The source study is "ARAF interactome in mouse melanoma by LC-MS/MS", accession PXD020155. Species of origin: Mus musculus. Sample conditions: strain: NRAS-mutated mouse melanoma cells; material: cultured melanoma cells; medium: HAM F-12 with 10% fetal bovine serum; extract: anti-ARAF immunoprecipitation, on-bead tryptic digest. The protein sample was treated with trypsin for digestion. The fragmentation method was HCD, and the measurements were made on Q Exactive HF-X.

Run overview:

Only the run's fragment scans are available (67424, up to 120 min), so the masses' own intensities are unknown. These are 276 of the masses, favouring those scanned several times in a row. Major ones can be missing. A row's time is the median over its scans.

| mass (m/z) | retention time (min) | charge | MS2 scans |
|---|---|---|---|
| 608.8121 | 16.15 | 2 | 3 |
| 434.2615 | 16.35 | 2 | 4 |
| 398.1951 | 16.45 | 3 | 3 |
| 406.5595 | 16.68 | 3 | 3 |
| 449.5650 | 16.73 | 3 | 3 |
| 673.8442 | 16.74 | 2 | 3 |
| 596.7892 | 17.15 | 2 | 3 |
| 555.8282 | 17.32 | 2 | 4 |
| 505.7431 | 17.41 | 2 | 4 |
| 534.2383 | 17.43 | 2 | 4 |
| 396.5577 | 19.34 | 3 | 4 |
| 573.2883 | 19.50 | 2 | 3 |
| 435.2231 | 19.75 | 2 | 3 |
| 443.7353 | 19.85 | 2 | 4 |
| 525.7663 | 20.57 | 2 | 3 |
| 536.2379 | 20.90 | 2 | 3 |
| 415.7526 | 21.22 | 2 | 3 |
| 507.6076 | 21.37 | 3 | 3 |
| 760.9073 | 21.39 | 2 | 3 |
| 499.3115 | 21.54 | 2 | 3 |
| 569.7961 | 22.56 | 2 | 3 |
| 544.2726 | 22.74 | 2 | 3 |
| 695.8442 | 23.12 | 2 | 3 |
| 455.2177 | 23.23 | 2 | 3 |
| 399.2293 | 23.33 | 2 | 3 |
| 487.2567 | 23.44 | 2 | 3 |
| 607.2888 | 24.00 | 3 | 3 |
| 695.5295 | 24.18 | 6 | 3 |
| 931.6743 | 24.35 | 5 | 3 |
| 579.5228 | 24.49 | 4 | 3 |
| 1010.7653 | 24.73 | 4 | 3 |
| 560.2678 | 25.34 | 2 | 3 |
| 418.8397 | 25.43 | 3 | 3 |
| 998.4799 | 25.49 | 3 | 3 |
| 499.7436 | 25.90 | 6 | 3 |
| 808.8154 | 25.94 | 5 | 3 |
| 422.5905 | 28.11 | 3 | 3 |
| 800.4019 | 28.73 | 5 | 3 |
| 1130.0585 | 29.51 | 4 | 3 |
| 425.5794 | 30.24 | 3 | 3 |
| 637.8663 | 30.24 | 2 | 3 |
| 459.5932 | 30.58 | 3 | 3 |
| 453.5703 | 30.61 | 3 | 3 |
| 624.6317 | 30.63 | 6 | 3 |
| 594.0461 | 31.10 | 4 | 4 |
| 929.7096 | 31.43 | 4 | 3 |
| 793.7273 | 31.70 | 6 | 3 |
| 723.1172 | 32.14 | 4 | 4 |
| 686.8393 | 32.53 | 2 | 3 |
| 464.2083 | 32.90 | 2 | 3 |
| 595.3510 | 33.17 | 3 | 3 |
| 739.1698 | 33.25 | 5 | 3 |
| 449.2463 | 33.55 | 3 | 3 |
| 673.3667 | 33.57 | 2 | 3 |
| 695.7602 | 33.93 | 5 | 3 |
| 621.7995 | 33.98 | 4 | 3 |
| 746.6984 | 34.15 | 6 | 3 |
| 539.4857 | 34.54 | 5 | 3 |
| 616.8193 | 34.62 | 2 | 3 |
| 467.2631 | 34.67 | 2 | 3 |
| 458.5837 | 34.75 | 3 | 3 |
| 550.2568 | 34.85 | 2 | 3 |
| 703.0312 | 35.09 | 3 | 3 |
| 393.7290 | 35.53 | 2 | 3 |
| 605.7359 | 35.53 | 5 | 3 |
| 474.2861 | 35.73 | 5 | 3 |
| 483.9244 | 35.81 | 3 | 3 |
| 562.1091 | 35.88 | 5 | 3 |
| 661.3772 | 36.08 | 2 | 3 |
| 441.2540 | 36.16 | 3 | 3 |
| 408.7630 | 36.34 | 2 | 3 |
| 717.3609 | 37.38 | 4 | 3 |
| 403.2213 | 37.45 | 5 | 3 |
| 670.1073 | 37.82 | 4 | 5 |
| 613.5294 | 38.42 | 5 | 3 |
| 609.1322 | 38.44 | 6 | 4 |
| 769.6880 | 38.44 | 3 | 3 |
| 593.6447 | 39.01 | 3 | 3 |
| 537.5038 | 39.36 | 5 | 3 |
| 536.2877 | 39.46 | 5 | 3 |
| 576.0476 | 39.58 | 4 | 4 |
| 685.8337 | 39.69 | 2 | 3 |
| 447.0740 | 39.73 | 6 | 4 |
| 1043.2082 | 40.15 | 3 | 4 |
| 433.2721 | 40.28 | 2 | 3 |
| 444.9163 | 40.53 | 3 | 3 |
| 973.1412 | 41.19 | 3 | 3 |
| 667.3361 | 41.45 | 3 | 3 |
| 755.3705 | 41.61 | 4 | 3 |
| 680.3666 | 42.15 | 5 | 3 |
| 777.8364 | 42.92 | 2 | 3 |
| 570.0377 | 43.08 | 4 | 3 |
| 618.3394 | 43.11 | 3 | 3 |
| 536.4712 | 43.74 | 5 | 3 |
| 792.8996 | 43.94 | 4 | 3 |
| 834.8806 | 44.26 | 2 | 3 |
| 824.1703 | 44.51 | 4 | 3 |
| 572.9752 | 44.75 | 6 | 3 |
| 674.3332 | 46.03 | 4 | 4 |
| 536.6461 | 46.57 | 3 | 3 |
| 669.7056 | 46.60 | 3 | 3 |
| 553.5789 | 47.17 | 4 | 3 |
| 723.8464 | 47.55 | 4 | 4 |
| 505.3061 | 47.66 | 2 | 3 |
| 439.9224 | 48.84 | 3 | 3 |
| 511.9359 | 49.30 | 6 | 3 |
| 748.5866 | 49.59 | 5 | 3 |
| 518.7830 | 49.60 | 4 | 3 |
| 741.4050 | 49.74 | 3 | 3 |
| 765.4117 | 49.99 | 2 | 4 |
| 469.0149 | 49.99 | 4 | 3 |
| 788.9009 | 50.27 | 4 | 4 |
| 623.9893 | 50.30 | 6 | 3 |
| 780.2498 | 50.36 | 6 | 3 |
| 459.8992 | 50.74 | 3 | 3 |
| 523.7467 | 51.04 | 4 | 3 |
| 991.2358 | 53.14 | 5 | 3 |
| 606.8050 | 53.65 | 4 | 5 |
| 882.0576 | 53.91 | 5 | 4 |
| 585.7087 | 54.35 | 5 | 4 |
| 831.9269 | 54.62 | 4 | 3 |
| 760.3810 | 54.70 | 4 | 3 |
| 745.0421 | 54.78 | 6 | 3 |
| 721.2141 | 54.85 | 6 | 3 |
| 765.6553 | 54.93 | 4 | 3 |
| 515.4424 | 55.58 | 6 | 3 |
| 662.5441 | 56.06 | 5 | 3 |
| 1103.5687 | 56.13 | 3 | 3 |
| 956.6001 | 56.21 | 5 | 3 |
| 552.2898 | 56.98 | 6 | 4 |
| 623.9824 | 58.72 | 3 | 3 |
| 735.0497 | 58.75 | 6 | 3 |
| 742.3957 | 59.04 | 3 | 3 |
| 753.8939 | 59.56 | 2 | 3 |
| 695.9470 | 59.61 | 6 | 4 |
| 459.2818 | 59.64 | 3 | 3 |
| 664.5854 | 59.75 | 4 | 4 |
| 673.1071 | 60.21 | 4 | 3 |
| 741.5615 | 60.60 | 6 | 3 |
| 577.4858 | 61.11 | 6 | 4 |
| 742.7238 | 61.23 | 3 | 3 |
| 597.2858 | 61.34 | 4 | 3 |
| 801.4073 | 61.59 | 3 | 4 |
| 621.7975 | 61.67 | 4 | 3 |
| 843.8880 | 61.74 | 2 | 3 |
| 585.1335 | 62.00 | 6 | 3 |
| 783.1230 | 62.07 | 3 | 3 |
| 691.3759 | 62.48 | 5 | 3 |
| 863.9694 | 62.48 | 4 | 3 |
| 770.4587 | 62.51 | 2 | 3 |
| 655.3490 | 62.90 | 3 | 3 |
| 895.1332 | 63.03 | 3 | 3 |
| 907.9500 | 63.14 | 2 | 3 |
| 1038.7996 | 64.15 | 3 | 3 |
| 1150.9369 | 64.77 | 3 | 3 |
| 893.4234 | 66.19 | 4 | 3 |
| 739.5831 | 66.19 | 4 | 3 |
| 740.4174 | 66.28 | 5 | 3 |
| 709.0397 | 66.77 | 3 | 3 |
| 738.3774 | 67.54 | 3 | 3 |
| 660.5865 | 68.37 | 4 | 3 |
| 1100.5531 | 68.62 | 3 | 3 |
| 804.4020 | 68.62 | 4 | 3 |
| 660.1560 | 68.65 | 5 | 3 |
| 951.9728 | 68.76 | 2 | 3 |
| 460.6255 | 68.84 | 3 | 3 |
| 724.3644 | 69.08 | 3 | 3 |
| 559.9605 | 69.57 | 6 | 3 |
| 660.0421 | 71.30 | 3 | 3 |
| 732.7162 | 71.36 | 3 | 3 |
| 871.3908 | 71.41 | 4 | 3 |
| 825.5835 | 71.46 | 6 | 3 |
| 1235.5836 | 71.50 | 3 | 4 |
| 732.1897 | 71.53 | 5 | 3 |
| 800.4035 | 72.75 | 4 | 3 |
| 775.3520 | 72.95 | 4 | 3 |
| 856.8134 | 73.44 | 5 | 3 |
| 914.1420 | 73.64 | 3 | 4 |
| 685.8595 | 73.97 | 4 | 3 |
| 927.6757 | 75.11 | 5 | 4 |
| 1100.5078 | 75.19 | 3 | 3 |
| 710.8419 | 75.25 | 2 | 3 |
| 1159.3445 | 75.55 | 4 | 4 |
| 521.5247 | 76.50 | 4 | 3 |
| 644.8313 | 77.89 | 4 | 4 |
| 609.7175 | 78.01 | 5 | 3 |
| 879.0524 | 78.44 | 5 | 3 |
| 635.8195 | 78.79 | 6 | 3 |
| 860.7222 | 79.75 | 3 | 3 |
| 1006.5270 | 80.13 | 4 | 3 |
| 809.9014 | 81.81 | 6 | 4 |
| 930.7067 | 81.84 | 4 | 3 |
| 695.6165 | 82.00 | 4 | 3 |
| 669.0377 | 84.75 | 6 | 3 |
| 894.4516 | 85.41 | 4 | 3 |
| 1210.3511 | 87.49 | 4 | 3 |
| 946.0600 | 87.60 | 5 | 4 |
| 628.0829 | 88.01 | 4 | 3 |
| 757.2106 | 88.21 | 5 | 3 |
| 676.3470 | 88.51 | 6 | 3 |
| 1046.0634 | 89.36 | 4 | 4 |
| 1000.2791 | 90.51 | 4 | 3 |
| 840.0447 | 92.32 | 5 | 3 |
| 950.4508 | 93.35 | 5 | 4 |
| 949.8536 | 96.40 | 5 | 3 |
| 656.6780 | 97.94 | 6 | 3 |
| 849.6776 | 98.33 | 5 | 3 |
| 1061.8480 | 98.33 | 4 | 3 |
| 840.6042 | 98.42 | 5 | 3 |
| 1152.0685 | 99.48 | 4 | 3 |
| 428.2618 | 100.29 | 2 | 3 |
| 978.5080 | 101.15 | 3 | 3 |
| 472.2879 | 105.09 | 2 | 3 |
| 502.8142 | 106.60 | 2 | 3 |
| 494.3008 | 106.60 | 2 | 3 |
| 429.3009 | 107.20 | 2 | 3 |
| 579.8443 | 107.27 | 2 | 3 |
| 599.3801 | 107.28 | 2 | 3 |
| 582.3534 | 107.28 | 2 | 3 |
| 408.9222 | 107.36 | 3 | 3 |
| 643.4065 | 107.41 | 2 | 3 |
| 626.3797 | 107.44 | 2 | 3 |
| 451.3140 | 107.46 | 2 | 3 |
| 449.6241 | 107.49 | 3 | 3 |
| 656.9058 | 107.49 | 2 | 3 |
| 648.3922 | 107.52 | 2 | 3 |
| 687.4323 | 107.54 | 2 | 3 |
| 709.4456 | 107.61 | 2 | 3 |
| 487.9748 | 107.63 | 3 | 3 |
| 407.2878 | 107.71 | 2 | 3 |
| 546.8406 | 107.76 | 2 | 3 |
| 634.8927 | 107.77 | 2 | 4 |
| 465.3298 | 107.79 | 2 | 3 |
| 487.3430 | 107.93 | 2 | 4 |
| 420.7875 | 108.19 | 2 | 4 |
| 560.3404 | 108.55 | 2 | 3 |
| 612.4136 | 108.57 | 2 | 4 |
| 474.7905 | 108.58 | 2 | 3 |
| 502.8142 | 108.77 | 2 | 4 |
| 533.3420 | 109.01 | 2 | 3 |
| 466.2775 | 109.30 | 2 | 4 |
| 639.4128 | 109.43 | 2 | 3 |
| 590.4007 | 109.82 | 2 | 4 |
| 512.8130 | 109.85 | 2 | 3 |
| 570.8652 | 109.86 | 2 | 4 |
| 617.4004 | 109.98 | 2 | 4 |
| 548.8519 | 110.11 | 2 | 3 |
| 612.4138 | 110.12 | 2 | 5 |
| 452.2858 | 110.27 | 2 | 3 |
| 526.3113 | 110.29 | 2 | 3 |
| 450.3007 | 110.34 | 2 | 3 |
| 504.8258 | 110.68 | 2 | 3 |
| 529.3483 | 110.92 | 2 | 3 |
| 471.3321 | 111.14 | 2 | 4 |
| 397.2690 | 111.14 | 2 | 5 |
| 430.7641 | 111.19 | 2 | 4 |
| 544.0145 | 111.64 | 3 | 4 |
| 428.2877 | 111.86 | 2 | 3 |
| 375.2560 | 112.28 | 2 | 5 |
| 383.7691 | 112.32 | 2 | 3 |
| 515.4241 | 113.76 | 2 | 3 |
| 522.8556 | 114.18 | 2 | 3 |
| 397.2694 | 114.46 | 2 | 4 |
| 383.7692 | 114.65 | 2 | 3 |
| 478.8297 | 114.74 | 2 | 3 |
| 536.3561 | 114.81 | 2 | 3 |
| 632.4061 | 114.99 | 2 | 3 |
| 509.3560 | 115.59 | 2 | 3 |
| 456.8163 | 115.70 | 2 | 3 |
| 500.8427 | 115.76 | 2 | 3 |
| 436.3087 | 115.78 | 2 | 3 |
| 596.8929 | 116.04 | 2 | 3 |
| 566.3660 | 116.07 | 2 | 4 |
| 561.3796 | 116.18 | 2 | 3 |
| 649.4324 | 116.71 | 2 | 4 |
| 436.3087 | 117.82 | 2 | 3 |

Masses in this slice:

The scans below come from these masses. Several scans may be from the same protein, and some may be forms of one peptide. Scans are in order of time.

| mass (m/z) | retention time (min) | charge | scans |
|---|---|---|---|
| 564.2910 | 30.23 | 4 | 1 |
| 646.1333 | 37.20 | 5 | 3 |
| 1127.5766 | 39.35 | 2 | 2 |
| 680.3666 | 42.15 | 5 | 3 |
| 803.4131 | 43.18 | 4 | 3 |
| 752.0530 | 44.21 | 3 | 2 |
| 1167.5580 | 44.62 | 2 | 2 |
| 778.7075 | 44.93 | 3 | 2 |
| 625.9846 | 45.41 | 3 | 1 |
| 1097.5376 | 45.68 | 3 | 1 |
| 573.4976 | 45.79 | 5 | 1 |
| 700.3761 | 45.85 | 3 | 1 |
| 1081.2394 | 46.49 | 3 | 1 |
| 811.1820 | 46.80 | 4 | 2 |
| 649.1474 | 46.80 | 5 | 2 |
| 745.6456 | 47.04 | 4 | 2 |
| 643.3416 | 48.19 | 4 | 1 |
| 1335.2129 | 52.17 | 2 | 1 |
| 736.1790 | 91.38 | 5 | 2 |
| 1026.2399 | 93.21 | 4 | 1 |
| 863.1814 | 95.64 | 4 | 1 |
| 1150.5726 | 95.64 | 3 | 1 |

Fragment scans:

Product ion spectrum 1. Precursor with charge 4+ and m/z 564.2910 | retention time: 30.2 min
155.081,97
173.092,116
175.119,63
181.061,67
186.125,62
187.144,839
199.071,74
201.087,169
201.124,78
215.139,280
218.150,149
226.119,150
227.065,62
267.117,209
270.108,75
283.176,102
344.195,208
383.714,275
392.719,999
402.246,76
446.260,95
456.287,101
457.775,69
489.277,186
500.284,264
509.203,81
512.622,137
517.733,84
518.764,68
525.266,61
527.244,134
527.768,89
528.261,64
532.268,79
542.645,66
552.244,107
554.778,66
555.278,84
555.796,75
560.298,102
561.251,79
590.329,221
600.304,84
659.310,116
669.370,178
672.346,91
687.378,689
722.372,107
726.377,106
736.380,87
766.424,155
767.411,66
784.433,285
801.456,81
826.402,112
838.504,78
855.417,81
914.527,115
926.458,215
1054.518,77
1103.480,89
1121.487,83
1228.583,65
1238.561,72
Peptide: TLSSPSNRPSGEASVPPTSAVGR [0.90]
From: a variant or close relative of Ataxin-2-like protein (Atxn2l, Q7TQH0)
Explained peaks:
392.719 y8 2+
187.144 a2
687.378 y7
784.433 y8
215.139 b2
383.714 y8-H2O 2+
590.329 y6
344.195 y7 2+
489.277 y5
669.370 y7-H2O
201.087 int. EA
766.424 y8-H2O
173.092 int. EA-CO
826.402 b8-NH3
555.278 b6-H2O
201.124 int. LS
402.246 y4
767.411 y8-NH3
175.119 y1

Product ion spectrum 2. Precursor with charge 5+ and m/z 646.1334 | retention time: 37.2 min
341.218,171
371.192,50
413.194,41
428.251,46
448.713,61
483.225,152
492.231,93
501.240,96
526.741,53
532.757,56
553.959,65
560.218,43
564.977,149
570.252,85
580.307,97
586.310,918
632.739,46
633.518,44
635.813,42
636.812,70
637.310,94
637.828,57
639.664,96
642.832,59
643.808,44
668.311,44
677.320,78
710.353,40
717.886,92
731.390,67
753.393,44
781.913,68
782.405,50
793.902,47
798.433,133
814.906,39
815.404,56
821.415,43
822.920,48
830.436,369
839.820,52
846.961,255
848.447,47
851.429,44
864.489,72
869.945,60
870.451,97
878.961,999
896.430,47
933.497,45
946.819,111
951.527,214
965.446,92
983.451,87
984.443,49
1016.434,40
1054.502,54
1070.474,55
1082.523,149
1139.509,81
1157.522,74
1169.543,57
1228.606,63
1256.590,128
Peptide: TLSSPSNRPSGEASVPPTSAVGRM(ox)YPPRSPK [0.60]
From: a variant or close relative of Ataxin-2-like protein (Atxn2l, Q7TQH0), if the peptide is right
Explained peaks:
878.961 y16 2+
586.310 y16 3+
830.436 y15 2+
846.961 y16-CH4SO 2+
798.433 y15-CH4SO 2+
946.819 y27 3+
870.451 y16-NH3 2+
677.320 b14-H2O 2+
781.913 y14 2+
731.390 y13 2+
553.959 y15 3+
371.192 b4-H2O
Apparently also in the isolation window: REATLPPVSPPK (2+, m/z 646.37): y3 341.218, y4 428.251, b8 864.489, b9 951.527

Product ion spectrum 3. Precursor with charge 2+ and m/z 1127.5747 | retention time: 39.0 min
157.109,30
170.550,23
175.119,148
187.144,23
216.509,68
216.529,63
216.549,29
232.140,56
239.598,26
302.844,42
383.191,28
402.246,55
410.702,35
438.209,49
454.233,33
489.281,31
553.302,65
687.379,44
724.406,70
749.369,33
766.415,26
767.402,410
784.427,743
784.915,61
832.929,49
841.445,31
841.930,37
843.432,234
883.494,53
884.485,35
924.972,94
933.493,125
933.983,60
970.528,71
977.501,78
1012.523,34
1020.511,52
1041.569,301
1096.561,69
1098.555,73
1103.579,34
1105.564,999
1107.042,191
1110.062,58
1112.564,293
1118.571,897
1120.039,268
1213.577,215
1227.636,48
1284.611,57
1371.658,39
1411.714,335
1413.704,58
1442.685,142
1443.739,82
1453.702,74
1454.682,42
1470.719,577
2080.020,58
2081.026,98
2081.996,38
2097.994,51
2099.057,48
Same neutral mass as scan 1, at another charge, but 9 min later. Recurring here: scan 1's y1, y4, y5, y7 and y8.
Peptide: TLSSPSNRPSGEASVPPTSAVGR [0.99]
From: a variant or close relative of Ataxin-2-like protein (Atxn2l, Q7TQH0)
Explained peaks:
1118.571 precursor-H2O 2+
784.427 y8
1470.719 b15
767.402 y8-NH3
1411.714 y15
1041.569 y11
843.432 b8
1213.577 b12
175.119 y1
933.493 y19 2+
2081.026 b22 isotope
924.972 y19-NH3 2+
1453.702 b15-NH3
970.528 y10
553.302 int. PPTSAV
2080.020 b22
1284.611 b13
232.140 y2
402.246 y4
883.494 y9
1020.511 y21 2+
832.929 b17 2+
1227.636 y13
687.379 y7
1371.658 b14
454.233 int. PPTSA
841.445 y17 2+
489.281 y5
157.109 y1-H2O
383.191 int. PPTS
766.415 y8-H2O
187.144 a2

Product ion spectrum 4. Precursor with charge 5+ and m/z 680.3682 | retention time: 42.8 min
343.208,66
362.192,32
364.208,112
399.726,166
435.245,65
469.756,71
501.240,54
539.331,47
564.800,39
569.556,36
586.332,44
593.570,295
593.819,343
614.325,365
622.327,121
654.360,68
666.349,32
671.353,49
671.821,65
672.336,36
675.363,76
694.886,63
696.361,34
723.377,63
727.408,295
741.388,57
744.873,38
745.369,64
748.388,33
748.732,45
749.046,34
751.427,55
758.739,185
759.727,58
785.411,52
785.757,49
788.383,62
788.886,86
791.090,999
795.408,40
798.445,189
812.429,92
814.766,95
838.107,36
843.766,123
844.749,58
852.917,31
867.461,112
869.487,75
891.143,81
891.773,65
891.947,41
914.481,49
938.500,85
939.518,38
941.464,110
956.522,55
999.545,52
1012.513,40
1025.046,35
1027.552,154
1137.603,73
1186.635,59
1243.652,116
Peptide: RGAESILAASAPPQHQERPGAVAIGSVRGQTTGK [0.90]
From: Ataxin-2-like protein (Atxn2l, Q7TQH0)
Explained peaks:
791.090 y23 3+
614.325 b6
727.408 b7
798.445 b8
758.739 y22 3+
399.726 b8 2+
1027.552 b11
364.208 b7 2+
867.461 y26 3+
814.766 y24 3+
938.500 b10-H2O
891.143 y27 3+
675.363 b14 2+
869.487 b9
1137.603 y22 2+
469.756 b10-H2O 2+
343.208 int. SVR
435.245 b9 2+
956.522 b10
501.240 b5
586.332 a6
1025.046 y20 2+
666.349 b19 3+

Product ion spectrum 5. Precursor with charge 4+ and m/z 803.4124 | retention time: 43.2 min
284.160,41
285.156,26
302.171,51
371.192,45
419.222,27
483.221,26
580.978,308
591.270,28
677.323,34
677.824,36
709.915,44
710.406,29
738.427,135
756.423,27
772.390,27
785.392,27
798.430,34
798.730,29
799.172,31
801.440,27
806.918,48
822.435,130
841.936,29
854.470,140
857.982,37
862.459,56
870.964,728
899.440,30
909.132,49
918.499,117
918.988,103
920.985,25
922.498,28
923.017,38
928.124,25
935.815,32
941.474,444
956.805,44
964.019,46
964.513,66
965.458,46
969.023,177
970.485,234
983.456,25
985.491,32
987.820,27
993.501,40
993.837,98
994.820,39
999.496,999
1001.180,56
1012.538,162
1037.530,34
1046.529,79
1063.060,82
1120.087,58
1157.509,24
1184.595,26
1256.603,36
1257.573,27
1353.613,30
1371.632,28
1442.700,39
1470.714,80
Peptide: TLSSPSNRPSGEASVPPTSAVGRMYPPRSPK [0.90]
From: a variant or close relative of Ataxin-2-like protein (Atxn2l, Q7TQH0)
Explained peaks:
999.496 y29 3+
870.964 y16 2+
941.474 y27 3+
580.978 y16 3+
970.485 y28 3+
822.435 y15 2+
1470.714 b15
964.513 y18 2+ isotope
862.459 y16-NH3 2+
302.171 b3
909.132 y26 3+
964.019 y18 2+
371.192 b4-H2O
284.160 b3-H2O
677.824 b14-NH3 2+
1256.603 b25-H2O 2+
677.323 b14-H2O 2+
799.172 precursor-NH3 4+
1353.613 b14-H2O
1371.632 b14
1184.595 y23 2+

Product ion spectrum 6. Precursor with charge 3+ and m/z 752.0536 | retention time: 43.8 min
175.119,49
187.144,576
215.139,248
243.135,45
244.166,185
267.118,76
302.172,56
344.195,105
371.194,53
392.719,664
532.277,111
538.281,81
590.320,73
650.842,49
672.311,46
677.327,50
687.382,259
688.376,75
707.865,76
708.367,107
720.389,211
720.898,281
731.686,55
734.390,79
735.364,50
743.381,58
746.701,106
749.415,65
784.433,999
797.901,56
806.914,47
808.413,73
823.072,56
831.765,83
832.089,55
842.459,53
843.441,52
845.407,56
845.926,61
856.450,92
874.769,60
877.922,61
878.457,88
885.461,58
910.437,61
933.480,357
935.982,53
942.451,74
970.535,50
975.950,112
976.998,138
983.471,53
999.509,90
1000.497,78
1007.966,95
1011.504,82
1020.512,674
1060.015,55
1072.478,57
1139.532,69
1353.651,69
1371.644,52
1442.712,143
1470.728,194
The same neutral mass as scan 1, in a different charge state, but 14 min later. Recurring here: that scan's b2, y1, y6, y7, y7 2+, y8 and y8 2+.
Peptide: TLSSPSNRPSGEASVPPTSAVGR [0.90]
From: a variant or close relative of Ataxin-2-like protein (Atxn2l, Q7TQH0)
Explained peaks:
784.433 y8
1020.512 y21 2+
392.719 y8 2+
187.144 a2
933.480 y19 2+
687.382 y7
215.139 b2
1470.728 b15
976.998 y20 2+
344.195 y7 2+
1011.504 y21-H2O 2+
590.320 y6
1353.651 b14-H2O
302.172 b3
371.194 b4-H2O
1371.644 b14
843.441 b8
677.327 b14-H2O 2+
970.535 y10
175.119 y1

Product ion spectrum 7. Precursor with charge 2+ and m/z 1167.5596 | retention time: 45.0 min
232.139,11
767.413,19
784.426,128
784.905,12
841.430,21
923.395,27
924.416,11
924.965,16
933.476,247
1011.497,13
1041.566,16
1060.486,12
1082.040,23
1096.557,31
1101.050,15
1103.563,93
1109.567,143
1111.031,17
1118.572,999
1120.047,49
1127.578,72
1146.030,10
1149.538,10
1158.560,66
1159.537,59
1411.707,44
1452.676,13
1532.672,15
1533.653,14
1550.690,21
Against scan 6, the neutral mass is about 79.97 Da heavier. The peaks in common include that scan's y8 and y19 2+. Moved by the same mass, divided by the ion's charge: that scan's b8 to 923.395, b15 to 1550.690, y21 2+ to 1060.486.
Peptide: TLSS(ph)PSNRPSGEASVPPTSAVGR [0.80]; or TLS(ph)SPSNRPSGEASVPPTSAVGR [0.10]
The peaks do not settle the modification site.
From: a variant or close relative of Ataxin-2-like protein (Atxn2l, Q7TQH0)
Explained peaks under the best match:
1118.572 precursor-H3PO4 2+
933.476 y19 2+
784.426 y8
1158.560 precursor-H2O 2+
1411.707 y15
923.395 b8
841.430 y17 2+
1550.690 b15
1041.566 y11
924.965 y19-NH3 2+
1532.672 b15-H2O
1533.653 b15-NH3
1011.497 y21-H3PO4 2+
1060.486 y21 2+
232.139 y2

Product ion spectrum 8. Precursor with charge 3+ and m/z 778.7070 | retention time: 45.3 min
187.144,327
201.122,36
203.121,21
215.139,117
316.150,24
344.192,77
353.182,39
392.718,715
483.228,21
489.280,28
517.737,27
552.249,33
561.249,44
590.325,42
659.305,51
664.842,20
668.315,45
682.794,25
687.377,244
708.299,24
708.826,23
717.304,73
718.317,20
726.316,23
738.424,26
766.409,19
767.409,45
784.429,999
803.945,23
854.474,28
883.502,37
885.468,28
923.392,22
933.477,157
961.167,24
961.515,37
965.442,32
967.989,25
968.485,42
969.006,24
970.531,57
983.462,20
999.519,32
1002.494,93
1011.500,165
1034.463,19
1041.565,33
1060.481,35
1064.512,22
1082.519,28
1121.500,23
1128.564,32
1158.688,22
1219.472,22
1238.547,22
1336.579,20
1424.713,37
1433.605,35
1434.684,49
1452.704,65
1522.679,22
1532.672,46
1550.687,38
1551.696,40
Compared with scan 6, this peptide measures about 79.96 Da heavier. The peaks in common include that scan's b2, y6, y7, y7 2+, y8, y8 2+, y10 and y19 2+. Shifted by that mass, divided by the ion's charge: scan 6's b8 to 923.392, b15 to 1550.687, y21 2+ to 1060.481.
Peptide: TLSS(ph)PSNRPSGEASVPPTSAVGR [0.95]
From: a variant or close relative of Ataxin-2-like protein (Atxn2l, Q7TQH0)
Explained peaks:
784.429 y8
392.718 y8 2+
187.144 a2
687.377 y7
1011.500 y21-H3PO4 2+
933.477 y19 2+
215.139 b2
344.192 y7 2+
717.304 b14-H2O 2+
1452.704 b15-H3PO4
970.531 y10
1532.672 b15-H2O
767.409 y8-NH3
968.485 y20-H3PO4 2+ isotope
590.325 y6
1551.696 b15 isotope
1550.687 b15
883.502 y9
201.122 int. LS
1433.605 b14-H2O
1060.481 y21 2+
1041.565 y11
489.280 y5
682.794 b13 2+
967.989 y20-H3PO4 2+
726.316 b14 2+
923.392 b8
1522.679 a15

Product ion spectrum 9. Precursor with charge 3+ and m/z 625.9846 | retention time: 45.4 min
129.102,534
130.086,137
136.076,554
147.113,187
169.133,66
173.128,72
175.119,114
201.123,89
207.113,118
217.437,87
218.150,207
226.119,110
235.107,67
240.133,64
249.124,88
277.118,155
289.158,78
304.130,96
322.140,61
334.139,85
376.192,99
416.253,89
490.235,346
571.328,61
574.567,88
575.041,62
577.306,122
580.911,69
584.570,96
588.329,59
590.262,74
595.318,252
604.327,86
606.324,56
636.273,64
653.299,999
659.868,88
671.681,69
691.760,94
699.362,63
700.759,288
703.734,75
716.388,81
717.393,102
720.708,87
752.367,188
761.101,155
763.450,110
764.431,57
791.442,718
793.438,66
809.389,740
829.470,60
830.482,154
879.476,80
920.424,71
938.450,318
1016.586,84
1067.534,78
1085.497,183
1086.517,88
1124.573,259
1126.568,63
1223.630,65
Peptide: KGPPQSPVFEGVYNNSR [0.99]
From: Ataxin-2-like protein (Atxn2l, Q7TQH0)
Explained peaks:
653.299 y5
809.389 y7
791.442 b8
136.076 imm(Y)
490.235 y4
1124.573 b11
595.318 b6
752.367 y6
1085.497 y9
277.118 int. FE
577.306 b6-H2O
175.119 y1
226.119 int. PQ
763.450 a8
376.192 y3
249.124 int. FE-CO
334.139 int. FEG
289.158 b6-H2O 2+
920.424 y8-H2O
1223.630 b12
636.273 y5-NH3
606.324 int. PPQSPV

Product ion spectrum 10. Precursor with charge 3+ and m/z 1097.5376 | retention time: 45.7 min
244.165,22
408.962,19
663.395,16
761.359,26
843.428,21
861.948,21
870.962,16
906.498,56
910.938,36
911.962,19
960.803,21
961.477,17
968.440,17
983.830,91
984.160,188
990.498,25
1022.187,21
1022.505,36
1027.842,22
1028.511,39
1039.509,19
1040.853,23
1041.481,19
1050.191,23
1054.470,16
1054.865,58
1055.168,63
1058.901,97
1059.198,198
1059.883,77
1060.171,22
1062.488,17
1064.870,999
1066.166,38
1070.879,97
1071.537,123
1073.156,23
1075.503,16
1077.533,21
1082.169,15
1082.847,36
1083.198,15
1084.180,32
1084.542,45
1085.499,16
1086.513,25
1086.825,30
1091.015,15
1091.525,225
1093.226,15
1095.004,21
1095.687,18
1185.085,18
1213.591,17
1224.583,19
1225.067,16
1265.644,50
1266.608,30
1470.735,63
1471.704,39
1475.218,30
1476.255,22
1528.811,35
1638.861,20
Compared with scan 5, this peptide measures about 79.97 Da heavier. Recurring here: scan 5's b15. Shifted by that mass, divided by the ion's charge: that scan's y16 2+ to 910.938, y23 2+ to 1224.583.
Peptide: TLSSPSNRPSGEASVPPTSAVGRMYPPRS(ph)PK [0.55]
From: a variant or close relative of Ataxin-2-like protein (Atxn2l, Q7TQH0), if the peptide is right
Explained peaks:
1064.870 precursor-H3PO4 3+
1091.525 precursor-H2O 3+
1470.735 b15
1265.644 b25 2+
1084.542 b11
910.938 y16 2+
1528.811 y14-H3PO4
1266.608 b13-H2O
1475.218 b29-H3PO4 2+
761.359 y6
244.165 y2
861.948 y16-H3PO4 2+
843.428 b8
1224.583 y23 2+
1039.509 y19 2+
1213.591 b12
663.395 y6-H3PO4

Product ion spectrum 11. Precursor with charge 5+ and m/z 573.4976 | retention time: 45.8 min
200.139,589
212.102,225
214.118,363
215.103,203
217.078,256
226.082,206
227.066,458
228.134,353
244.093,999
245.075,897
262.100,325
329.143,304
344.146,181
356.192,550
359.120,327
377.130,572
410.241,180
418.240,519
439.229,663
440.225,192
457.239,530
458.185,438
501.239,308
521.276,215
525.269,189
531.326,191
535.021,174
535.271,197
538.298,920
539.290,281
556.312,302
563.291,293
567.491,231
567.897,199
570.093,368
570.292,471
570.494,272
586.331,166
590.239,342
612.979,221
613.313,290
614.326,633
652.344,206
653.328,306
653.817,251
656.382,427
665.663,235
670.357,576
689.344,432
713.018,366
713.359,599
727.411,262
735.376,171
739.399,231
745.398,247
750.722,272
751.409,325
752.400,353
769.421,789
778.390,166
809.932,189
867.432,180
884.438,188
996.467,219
Peptide: RGAESILAASAPPQHQERPGAVAIGSVR with a calcium ion in place of two protons (+37.947 Da) (unlocalised) [0.40]
From: Ataxin-2-like protein (Atxn2l, Q7TQH0), if the peptide is right
Explained peaks:
614.326 b6
713.359 y21 3+ isotope
418.240 y4
570.292 precursor-NH3 5+ isotope
689.344 y13 2+
570.093 precursor-NH3 5+
713.018 y21 3+
501.239 b5
613.313 y17 3+ isotope
750.722 y22 3+
570.494 precursor-NH3 5+ 2nd isotope
727.411 b7
665.663 y19 3+
612.979 y17 3+
531.326 y5
735.376 b15-NH3 2+
586.331 a6
778.390 b23 3+

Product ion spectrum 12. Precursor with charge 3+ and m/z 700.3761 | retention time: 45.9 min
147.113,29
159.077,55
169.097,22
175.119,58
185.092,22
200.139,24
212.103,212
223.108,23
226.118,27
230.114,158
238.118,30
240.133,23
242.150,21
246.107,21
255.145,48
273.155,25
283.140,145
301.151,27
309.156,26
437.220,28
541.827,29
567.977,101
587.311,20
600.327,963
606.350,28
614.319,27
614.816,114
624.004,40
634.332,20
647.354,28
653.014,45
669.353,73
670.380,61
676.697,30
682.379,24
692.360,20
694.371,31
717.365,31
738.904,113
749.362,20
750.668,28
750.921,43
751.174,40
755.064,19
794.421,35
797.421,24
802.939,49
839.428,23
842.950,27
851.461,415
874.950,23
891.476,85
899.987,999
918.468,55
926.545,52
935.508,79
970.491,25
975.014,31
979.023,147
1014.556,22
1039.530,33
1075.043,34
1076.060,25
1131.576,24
Peptide: AASAPPQHQERPGAVAIGSVR [0.99]
From: Ataxin-2-like protein (Atxn2l, Q7TQH0)
Explained peaks:
899.987 y17 2+
851.461 y16 2+
212.103 b3-H2O
230.114 b3
979.023 y19 2+
283.140 b4-H2O
738.904 y14 2+
891.476 y17-NH3 2+
935.508 y18 2+
670.380 y13 2+
175.119 y1
159.077 int. AS
926.545 y10
802.939 y15 2+
653.014 y19 3+
624.004 y18 3+
794.421 y15-NH3 2+
694.371 precursor-H2O 3+
676.697 y20 3+
541.827 y11 2+
606.350 y12 2+
301.151 b4
226.118 int. PQ
842.950 y16-NH3 2+
273.155 a4
169.097 int. AP
242.150 int. AVA

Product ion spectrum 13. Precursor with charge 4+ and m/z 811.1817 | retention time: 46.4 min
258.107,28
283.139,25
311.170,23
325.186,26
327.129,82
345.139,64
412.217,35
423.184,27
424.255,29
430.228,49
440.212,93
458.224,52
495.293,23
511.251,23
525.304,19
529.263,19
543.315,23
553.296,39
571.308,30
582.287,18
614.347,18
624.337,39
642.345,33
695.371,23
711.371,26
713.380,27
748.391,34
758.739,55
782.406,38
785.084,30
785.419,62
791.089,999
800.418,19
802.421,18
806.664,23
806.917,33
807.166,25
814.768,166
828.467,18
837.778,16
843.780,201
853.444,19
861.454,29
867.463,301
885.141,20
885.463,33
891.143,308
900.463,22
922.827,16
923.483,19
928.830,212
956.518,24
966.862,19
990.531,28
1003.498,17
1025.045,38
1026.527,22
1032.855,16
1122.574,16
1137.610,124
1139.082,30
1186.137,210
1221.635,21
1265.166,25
Relative to scan 4, the neutral mass is about 156.11 Da lighter. The peaks in common include scan 4's y20 2+, y22 2+, y22 3+, y23 3+, y24 3+, y26 3+ and y27 3+. Moved by the same mass: that scan's b5 to 345.139 (b4 here), b6 to 458.224 (b5 here), b7 to 571.308 (b6 here), b8 to 642.345 (b7 here), b9 to 713.380 (b8 here).
Peptide: GAESILAASAPPQHQERPGAVAIGSVRGQTTGK [0.90]
From: Ataxin-2-like protein (Atxn2l, Q7TQH0)
Explained peaks:
791.089 y23 3+
891.143 y27 3+
867.463 y26 3+
928.830 y28 3+
1186.137 y23 2+
843.780 y25 3+
814.768 y24 3+
1137.610 y22 2+
440.212 b5-H2O
327.129 b4-H2O
345.139 b4
758.739 y22 3+
458.224 b5
430.228 a5
553.296 b6-H2O
624.337 b7-H2O
782.406 b9-H2O
1025.045 y20 2+
642.345 b7
806.917 precursor-NH3 4+
571.308 b6
990.531 y10
258.107 b3
713.380 b8
325.186 int. PGAV
807.166 precursor-NH3 4+ isotope
1265.166 y25 2+
956.518 y19 2+
695.371 b8-H2O
543.315 y11-H2O 2+
1221.635 y24 2+
853.444 b10-H2O
800.418 b9
828.467 y8-H2O
614.347 a7

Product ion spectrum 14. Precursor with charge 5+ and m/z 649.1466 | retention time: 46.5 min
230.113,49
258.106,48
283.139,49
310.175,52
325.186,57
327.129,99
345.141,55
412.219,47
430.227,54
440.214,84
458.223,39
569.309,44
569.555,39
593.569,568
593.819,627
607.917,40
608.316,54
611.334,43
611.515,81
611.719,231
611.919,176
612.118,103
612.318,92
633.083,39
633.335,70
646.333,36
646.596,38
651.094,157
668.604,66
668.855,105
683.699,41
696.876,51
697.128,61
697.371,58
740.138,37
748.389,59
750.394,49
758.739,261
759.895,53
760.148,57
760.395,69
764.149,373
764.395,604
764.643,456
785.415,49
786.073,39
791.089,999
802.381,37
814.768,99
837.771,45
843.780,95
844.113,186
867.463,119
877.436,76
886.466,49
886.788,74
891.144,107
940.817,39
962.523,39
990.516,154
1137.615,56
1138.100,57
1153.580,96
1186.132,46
The same neutral mass as scan 13, in a different charge state and at about the same time. Shared peaks include scan 13's y22 2+, y22 3+, y23 2+, y23 3+, y24 3+, y25 3+, y26 3+ and y27 3+.
Peptide: GAESILAASAPPQHQERPGAVAIGSVRGQTTGK [0.90]
From: Ataxin-2-like protein (Atxn2l, Q7TQH0)
Explained peaks:
791.089 y23 3+
758.739 y22 3+
844.113 y25 3+ isotope
990.516 y10
867.463 y26 3+
891.144 y27 3+
327.129 b4-H2O
814.768 y24 3+
843.780 y25 3+
440.214 b5-H2O
325.186 int. PGAV
1137.615 y22 2+
345.141 b4
430.227 a5
230.113 a3
258.106 b3
1186.132 y23 2+
683.699 y20 3+
458.223 b5

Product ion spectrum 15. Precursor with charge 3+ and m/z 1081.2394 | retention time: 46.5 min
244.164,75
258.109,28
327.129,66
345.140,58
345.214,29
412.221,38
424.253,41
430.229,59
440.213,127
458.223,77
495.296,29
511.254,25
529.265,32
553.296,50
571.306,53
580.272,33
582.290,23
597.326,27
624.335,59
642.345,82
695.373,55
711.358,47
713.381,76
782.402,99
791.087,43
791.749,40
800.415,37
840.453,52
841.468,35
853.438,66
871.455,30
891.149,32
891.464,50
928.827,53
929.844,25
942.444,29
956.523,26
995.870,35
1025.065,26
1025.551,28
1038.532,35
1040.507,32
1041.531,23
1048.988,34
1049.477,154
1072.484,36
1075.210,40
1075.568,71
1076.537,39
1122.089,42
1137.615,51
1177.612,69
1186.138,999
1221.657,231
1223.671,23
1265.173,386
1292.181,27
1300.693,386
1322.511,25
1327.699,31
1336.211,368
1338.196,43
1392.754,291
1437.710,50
Same neutral mass as scan 14, in a different charge state and at about the same time. Shared peaks include scan 14's b3, b4, b5, y22 2+ and y23 2+.
Peptide: GAESILAASAPPQHQERPGAVAIGSVRGQTTGK [0.90]
From: Ataxin-2-like protein (Atxn2l, Q7TQH0)
Explained peaks:
1186.138 y23 2+
1300.693 y26 2+
1265.173 y25 2+
1336.211 y27 2+
1392.754 y28 2+
1221.657 y24 2+
440.213 b5-H2O
782.402 b9-H2O
642.345 b7
458.223 b5
713.381 b8
1075.568 precursor-NH3 3+
1177.612 y23-NH3 2+
853.438 b10-H2O
327.129 b4-H2O
430.229 a5
624.335 b7-H2O
345.140 b4
695.373 b8-H2O
571.306 b6
1137.615 y22 2+
553.296 b6-H2O
800.415 b9
1327.699 y27-NH3 2+
871.455 b10
258.109 b3
1292.181 y26-NH3 2+
956.523 y19 2+
1025.065 y20 2+

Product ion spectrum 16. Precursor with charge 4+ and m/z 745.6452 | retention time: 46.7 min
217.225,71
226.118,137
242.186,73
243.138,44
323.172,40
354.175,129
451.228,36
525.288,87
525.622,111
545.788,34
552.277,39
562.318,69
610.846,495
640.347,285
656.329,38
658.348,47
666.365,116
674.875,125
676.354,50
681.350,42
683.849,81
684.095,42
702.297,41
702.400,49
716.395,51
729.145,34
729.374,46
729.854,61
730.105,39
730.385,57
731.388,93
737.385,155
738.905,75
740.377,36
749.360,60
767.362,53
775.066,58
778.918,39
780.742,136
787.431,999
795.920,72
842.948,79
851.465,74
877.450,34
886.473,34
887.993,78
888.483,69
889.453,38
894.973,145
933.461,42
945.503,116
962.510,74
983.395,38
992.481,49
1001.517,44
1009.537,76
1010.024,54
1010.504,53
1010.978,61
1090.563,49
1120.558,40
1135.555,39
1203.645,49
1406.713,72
Peptide: (ac)-MLKPQPPQQTSQPQQPPPTQQAVARR [0.90]
From: Ataxin-2-like protein (Atxn2l, Q7TQH0)
Explained peaks:
787.431 y14 2+
610.846 y11 2+
640.347 b5
894.973 y16 2+
226.118 int. PQ
780.742 y21 3+
354.175 int. PQQ
674.875 y12 2+
666.365 y12-NH3 2+
945.503 y17 2+
525.622 y14 3+ isotope
525.288 y14 3+
842.948 y15-NH3 2+
1009.537 y18 2+
738.905 y13 2+
851.465 y15 2+
962.510 b8
242.186 int. LK
1406.713 b12
562.318 y10 2+
730.385 y13-NH3 2+
1203.645 y11-NH3
1090.563 b9
323.172 int. PQP
778.918 y14-NH3 2+
552.277 int. PPQQT
451.228 int. QPPQ
545.788 b9 2+
886.473 y16-NH3 2+

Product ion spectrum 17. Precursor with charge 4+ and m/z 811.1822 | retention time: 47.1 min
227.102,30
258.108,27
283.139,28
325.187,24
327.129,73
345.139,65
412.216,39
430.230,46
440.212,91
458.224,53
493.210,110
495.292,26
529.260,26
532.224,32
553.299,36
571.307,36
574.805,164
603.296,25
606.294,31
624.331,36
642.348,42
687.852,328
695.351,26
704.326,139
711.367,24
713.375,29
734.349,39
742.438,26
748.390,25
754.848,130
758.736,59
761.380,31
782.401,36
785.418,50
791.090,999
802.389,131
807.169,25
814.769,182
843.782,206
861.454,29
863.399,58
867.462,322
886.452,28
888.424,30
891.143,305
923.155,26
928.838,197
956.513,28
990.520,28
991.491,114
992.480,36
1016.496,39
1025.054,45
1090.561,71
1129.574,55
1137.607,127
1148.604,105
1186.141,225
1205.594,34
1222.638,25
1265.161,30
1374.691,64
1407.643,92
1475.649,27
Same precursor as scan 13. Recurring here: scan 13's y23 2+, y23 3+, y24 3+, y25 2+, y25 3+, y26 3+, y27 3+ and y28 3+.
Peptide: GAESILAASAPPQHQERPGAVAIGSVRGQTTGK [0.90]
From: Ataxin-2-like protein (Atxn2l, Q7TQH0)
Explained peaks:
791.090 y23 3+
867.462 y26 3+
891.143 y27 3+
1186.141 y23 2+
843.782 y25 3+
928.838 y28 3+
814.769 y24 3+
1137.607 y22 2+
440.212 b5-H2O
327.129 b4-H2O
345.139 b4
758.736 y22 3+
458.224 b5
430.230 a5
1025.054 y20 2+
642.348 b7
571.307 b6
782.401 b9-H2O
553.299 b6-H2O
624.331 b7-H2O
1265.161 y25 2+
713.375 b8
990.520 y10
956.513 y19 2+
258.108 b3
325.187 int. PGAV

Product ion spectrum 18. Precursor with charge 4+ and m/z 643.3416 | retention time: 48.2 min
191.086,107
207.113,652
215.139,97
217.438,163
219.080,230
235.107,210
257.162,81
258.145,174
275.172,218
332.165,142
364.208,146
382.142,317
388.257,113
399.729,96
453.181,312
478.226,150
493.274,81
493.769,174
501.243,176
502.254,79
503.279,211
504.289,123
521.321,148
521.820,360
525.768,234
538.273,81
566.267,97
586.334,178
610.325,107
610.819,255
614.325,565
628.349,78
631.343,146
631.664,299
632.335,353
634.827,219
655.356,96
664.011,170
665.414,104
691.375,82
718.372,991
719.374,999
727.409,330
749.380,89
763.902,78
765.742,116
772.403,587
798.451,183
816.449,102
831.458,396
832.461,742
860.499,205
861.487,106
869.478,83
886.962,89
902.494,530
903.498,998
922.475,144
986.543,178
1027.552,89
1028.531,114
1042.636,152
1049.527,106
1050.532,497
Against scan 4, this peptide measures about 827.47 Da lighter. The peaks in common include that scan's b5, b6, b7, b7 2+, b8, b8 2+, b9 and b11.
Peptide: RGAESILAASAPPQHQERPGAVAIGS [0.90]
From: Ataxin-2-like protein (Atxn2l, Q7TQH0)
Explained peaks:
772.403 y15 2+
614.325 b6
727.409 b7
798.451 b8
586.334 a6
501.243 b5
258.145 y3-H2O
364.208 b7 2+
922.475 y19 2+
765.742 b23 3+
399.729 b8 2+
1027.552 b11
886.962 y18 2+
869.478 b9
763.902 y15-NH3 2+

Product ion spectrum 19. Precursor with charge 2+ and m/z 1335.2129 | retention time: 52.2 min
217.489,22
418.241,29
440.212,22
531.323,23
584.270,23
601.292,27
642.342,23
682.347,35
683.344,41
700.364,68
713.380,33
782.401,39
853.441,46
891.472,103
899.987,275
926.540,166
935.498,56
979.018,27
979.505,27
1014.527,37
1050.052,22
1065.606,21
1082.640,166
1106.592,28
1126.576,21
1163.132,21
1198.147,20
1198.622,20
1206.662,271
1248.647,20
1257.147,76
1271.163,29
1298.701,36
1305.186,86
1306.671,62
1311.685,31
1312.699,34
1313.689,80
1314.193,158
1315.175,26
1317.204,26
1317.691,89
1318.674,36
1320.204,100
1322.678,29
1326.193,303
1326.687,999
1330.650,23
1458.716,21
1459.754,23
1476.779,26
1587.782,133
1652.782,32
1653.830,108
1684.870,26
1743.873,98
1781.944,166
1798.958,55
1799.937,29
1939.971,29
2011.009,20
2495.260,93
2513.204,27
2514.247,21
Compared with scan 12, the neutral mass is about 570.30 Da heavier. The peaks in common include scan 12's y10, y17 2+, y18 2+ and y19 2+.
Peptide: GAESILAASAPPQHQERPGAVAIGSVR [0.99]
From: Ataxin-2-like protein (Atxn2l, Q7TQH0)
Explained peaks:
1326.687 precursor-NH3 2+
1326.193 precursor-H2O 2+
899.987 y17 2+
1206.662 y24 2+
926.540 y10
1781.944 y17-NH3
1082.640 y11
1587.782 b16
891.472 y17-NH3 2+
1743.873 b17
2495.260 b26
1306.671 y26 2+
935.498 y18 2+
1798.958 y17
853.441 b10-H2O
782.401 b9-H2O
1014.527 y20 2+
713.380 b8
418.241 y4
1271.163 y25 2+
1939.971 y19-NH3
1106.592 y22 2+
979.018 y19 2+
1684.870 y16-NH3
1476.779 y14
531.323 y5
1330.650 b14
642.342 b7
1459.754 y14-NH3
1050.052 y21 2+
440.212 b5-H2O
1065.606 y11-NH3
1126.576 b23 2+
1458.716 b15
1163.132 y23 2+
1198.622 b25 2+
1198.147 y24-NH3 2+
2011.009 y20-NH3

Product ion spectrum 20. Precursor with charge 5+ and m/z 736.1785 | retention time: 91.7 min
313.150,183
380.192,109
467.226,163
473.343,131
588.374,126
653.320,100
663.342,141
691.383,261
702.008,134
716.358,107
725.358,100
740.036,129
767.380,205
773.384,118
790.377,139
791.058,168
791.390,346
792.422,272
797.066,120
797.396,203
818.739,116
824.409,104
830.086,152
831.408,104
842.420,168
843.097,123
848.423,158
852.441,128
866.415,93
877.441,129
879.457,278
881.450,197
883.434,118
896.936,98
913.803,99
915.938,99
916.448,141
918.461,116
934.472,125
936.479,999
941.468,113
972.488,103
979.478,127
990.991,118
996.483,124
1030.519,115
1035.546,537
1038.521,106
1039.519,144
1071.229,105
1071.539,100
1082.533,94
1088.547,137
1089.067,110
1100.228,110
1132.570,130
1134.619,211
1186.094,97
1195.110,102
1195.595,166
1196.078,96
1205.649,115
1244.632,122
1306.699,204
Peptide: GPPQSPVFEGVYNNSRMLHFLTAVVGSTCDVKVK [0.90]
From: Ataxin-2-like protein (Atxn2l, Q7TQH0)
Explained peaks:
936.479 y9
1035.546 y10
791.390 b21 3+ isotope
879.457 y8
792.422 y7
691.383 y6
1134.619 y11
1306.699 y13
881.450 b24 3+
313.150 int. PQS
791.058 b21 3+
467.226 b5
848.423 b23 3+
663.342 b7
473.343 y4
588.374 y5
996.483 b10
918.461 y9-H2O
1030.519 b29 3+
1205.649 y12
380.192 b4
1038.521 y28 3+
1186.094 b21 2+

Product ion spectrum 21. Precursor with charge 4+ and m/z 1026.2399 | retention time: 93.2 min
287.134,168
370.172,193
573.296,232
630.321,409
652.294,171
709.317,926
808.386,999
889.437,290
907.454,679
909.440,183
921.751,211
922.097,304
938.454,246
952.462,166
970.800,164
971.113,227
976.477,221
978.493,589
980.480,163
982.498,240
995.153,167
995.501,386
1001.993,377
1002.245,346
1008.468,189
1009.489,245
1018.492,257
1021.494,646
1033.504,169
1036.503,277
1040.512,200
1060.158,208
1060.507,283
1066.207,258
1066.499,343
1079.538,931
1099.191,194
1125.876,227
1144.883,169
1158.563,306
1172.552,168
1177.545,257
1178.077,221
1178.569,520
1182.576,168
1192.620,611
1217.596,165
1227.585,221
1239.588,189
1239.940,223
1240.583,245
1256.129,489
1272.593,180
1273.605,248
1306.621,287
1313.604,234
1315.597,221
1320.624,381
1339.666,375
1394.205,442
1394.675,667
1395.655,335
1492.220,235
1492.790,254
Peptide: GQTTGKGPPQS(ph)PVFEGVYNNSRMLHFLTAVVGSTCDVK [0.85]
From: Ataxin-2-like protein (Atxn2l, Q7TQH0)
Explained peaks:
808.386 y8
1079.538 y11
709.317 y7
907.454 y9
1021.494 b11-H3PO4
1192.620 y12
978.493 y10
1178.569 y21 2+ isotope
1256.129 y23 2+
1394.205 y25 2+
630.321 b7
1320.624 y24 2+
1339.666 y13
889.437 y9-H2O
982.498 y18 2+
1492.220 y27 2+
1313.604 b24 2+
573.296 b6
1125.876 y30 3+
1178.077 y21 2+
1315.597 b13
921.751 b25 3+
370.172 b4-H2O
1008.468 b27 3+
1272.593 y35 3+
652.294 y6
287.134 b3
995.153 y27 3+
970.800 b26 3+

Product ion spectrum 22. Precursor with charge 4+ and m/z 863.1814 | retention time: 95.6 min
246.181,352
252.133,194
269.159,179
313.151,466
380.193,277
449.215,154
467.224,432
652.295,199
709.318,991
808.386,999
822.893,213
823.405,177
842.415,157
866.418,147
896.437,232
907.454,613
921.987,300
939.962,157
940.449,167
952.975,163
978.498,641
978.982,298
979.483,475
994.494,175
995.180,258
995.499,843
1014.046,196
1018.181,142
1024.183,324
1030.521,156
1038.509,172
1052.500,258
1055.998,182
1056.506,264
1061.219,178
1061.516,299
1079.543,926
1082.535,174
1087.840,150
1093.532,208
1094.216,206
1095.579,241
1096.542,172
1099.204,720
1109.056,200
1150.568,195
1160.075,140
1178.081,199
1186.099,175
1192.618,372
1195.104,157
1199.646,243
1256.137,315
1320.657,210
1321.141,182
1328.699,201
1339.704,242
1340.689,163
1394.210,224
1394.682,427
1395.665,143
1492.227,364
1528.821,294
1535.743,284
Relative to scan 20, the neutral mass is about 227.16 Da lighter. Shared peaks include that scan's b4, b5, b21 2+ and b29 3+. Shifted by that mass: scan 20's y4 to 246.181 (y2 here), y8 to 652.295 (y6 here), y9 to 709.318 (y7 here), y10 to 808.386 (y8 here), y11 to 907.454 (y9 here).
Peptide: GPPQSPVFEGVYNNSRMLHFLTAVVGSTCDVK [0.99]
From: Ataxin-2-like protein (Atxn2l, Q7TQH0)
Explained peaks:
808.386 y8
709.318 y7
1079.543 y11
1099.204 y30 3+
978.498 y10
907.454 y9
979.483 b18-NH3 2+ isotope
313.151 int. PQS
467.224 b5
1192.618 y12
1492.227 y27 2+
246.181 y2
1024.183 y28 3+
1256.137 y23 2+
1061.516 y11-H2O
978.982 b18-NH3 2+
1535.743 y28 2+
380.193 b4
1056.506 b19 2+ isotope
995.180 y27 3+
1339.704 y13
1394.210 y25 2+
1320.657 y24 2+
652.295 y6
1178.081 y21 2+
1150.568 precursor 3+
252.133 b3
1055.998 b19 2+
1186.099 b21 2+
1096.542 y20 2+
1030.521 b29 3+
449.215 b5-H2O

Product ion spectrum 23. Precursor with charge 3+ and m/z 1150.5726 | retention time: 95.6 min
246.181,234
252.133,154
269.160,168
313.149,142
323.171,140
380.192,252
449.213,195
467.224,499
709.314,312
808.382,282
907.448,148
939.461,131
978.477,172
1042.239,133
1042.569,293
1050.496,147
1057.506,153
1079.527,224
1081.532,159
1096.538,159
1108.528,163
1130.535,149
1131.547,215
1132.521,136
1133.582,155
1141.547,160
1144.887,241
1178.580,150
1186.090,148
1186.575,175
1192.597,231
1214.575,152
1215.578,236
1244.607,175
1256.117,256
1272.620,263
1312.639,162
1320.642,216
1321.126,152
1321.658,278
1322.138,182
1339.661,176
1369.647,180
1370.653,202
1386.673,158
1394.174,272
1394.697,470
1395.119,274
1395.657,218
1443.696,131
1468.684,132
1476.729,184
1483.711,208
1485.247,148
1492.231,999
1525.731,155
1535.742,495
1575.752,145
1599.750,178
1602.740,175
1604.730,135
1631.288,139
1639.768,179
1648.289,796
The same neutral mass as scan 22, at another charge and at about the same time. The peaks in common include scan 22's y10, y11, y12, y20 2+, y23 2+, y24 2+, y27 2+ and y28 2+.
Peptide: GPPQSPVFEGVYNNSRMLHFLTAVVGSTCDVK [0.99]
From: Ataxin-2-like protein (Atxn2l, Q7TQH0)
Explained peaks:
1492.231 y27 2+
1648.289 y30 2+
467.224 b5
1535.742 y28 2+
709.314 y7
808.382 y8
1321.658 b24 2+
1394.174 y25 2+
1256.117 y23 2+
380.192 b4
1144.887 precursor-NH3 3+
246.181 y2
1192.597 y12
1079.527 y11
1320.642 y24 2+
1483.711 y27-NH3 2+
449.213 b5-H2O
1476.729 y14
1639.768 y30-NH3 2+
1599.750 y29 2+
1339.661 y13
1602.740 b30 2+
978.477 y10
1312.639 b24-H2O 2+
1096.538 y20 2+
252.133 b3
907.448 y9
1186.090 b21 2+
1485.247 b28-NH3 2+
313.149 int. PQS
323.171 int. PPQ
1468.684 b14-H2O
939.461 b9
1443.696 y26 2+

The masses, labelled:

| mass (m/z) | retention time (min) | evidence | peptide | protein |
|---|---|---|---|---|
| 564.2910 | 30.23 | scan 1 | TLSSPSNRPSGEASVPPTSAVGR | a variant or close relative of Atxn2l |
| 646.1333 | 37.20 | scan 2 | TLSSPSNRPSGEASVPPTSAVGRM(ox)YPPRSPK (uncertain) | a variant or close relative of Atxn2l, if the peptide is right |
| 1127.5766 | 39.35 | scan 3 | TLSSPSNRPSGEASVPPTSAVGR | a variant or close relative of Atxn2l |
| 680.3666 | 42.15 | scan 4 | RGAESILAASAPPQHQERPGAVAIGSVRGQTTGK | Atxn2l |
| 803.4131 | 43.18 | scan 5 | TLSSPSNRPSGEASVPPTSAVGRMYPPRSPK | a variant or close relative of Atxn2l |
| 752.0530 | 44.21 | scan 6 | TLSSPSNRPSGEASVPPTSAVGR | a variant or close relative of Atxn2l |
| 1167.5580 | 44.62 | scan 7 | TLSS(ph)PSNRPSGEASVPPTSAVGR (site uncertain) | a variant or close relative of Atxn2l |
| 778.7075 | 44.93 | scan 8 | TLSS(ph)PSNRPSGEASVPPTSAVGR | a variant or close relative of Atxn2l |
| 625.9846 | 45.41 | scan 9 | KGPPQSPVFEGVYNNSR | Atxn2l |
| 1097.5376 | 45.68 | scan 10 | TLSSPSNRPSGEASVPPTSAVGRMYPPRS(ph)PK (uncertain) | a variant or close relative of Atxn2l, if the peptide is right |
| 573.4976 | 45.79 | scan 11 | RGAESILAASAPPQHQERPGAVAIGSVR with a calcium ion in place of two protons (+37.947 Da) (unlocalised) (only a guess) | Atxn2l, if the peptide is right |
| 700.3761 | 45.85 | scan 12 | AASAPPQHQERPGAVAIGSVR | Atxn2l |
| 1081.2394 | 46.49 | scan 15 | GAESILAASAPPQHQERPGAVAIGSVRGQTTGK | Atxn2l |
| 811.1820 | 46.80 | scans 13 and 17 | GAESILAASAPPQHQERPGAVAIGSVRGQTTGK | Atxn2l |
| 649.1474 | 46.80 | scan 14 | GAESILAASAPPQHQERPGAVAIGSVRGQTTGK | Atxn2l |
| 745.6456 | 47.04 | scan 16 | (ac)-MLKPQPPQQTSQPQQPPPTQQAVARR | Atxn2l |
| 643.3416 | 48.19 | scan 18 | RGAESILAASAPPQHQERPGAVAIGS | Atxn2l |
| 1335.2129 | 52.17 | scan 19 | GAESILAASAPPQHQERPGAVAIGSVR | Atxn2l |
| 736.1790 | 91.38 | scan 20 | GPPQSPVFEGVYNNSRMLHFLTAVVGSTCDVKVK | Atxn2l |
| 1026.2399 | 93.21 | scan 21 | GQTTGKGPPQS(ph)PVFEGVYNNSRMLHFLTAVVGSTCDVK | Atxn2l |
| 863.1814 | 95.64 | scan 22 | GPPQSPVFEGVYNNSRMLHFLTAVVGSTCDVK | Atxn2l |
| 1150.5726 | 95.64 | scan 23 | GPPQSPVFEGVYNNSRMLHFLTAVVGSTCDVK | Atxn2l |

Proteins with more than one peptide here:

- Scans 1, 3, 4, 5, 6, 7, 8, 9, 12, 13, 14, 15, 16, 17, 18, 19, 20, 21, 22 and 23: 12 peptides of Ataxin-2-like protein (Atxn2l, Q7TQH0) or of its close relatives. Scans 2, 10 and 11 may belong here too.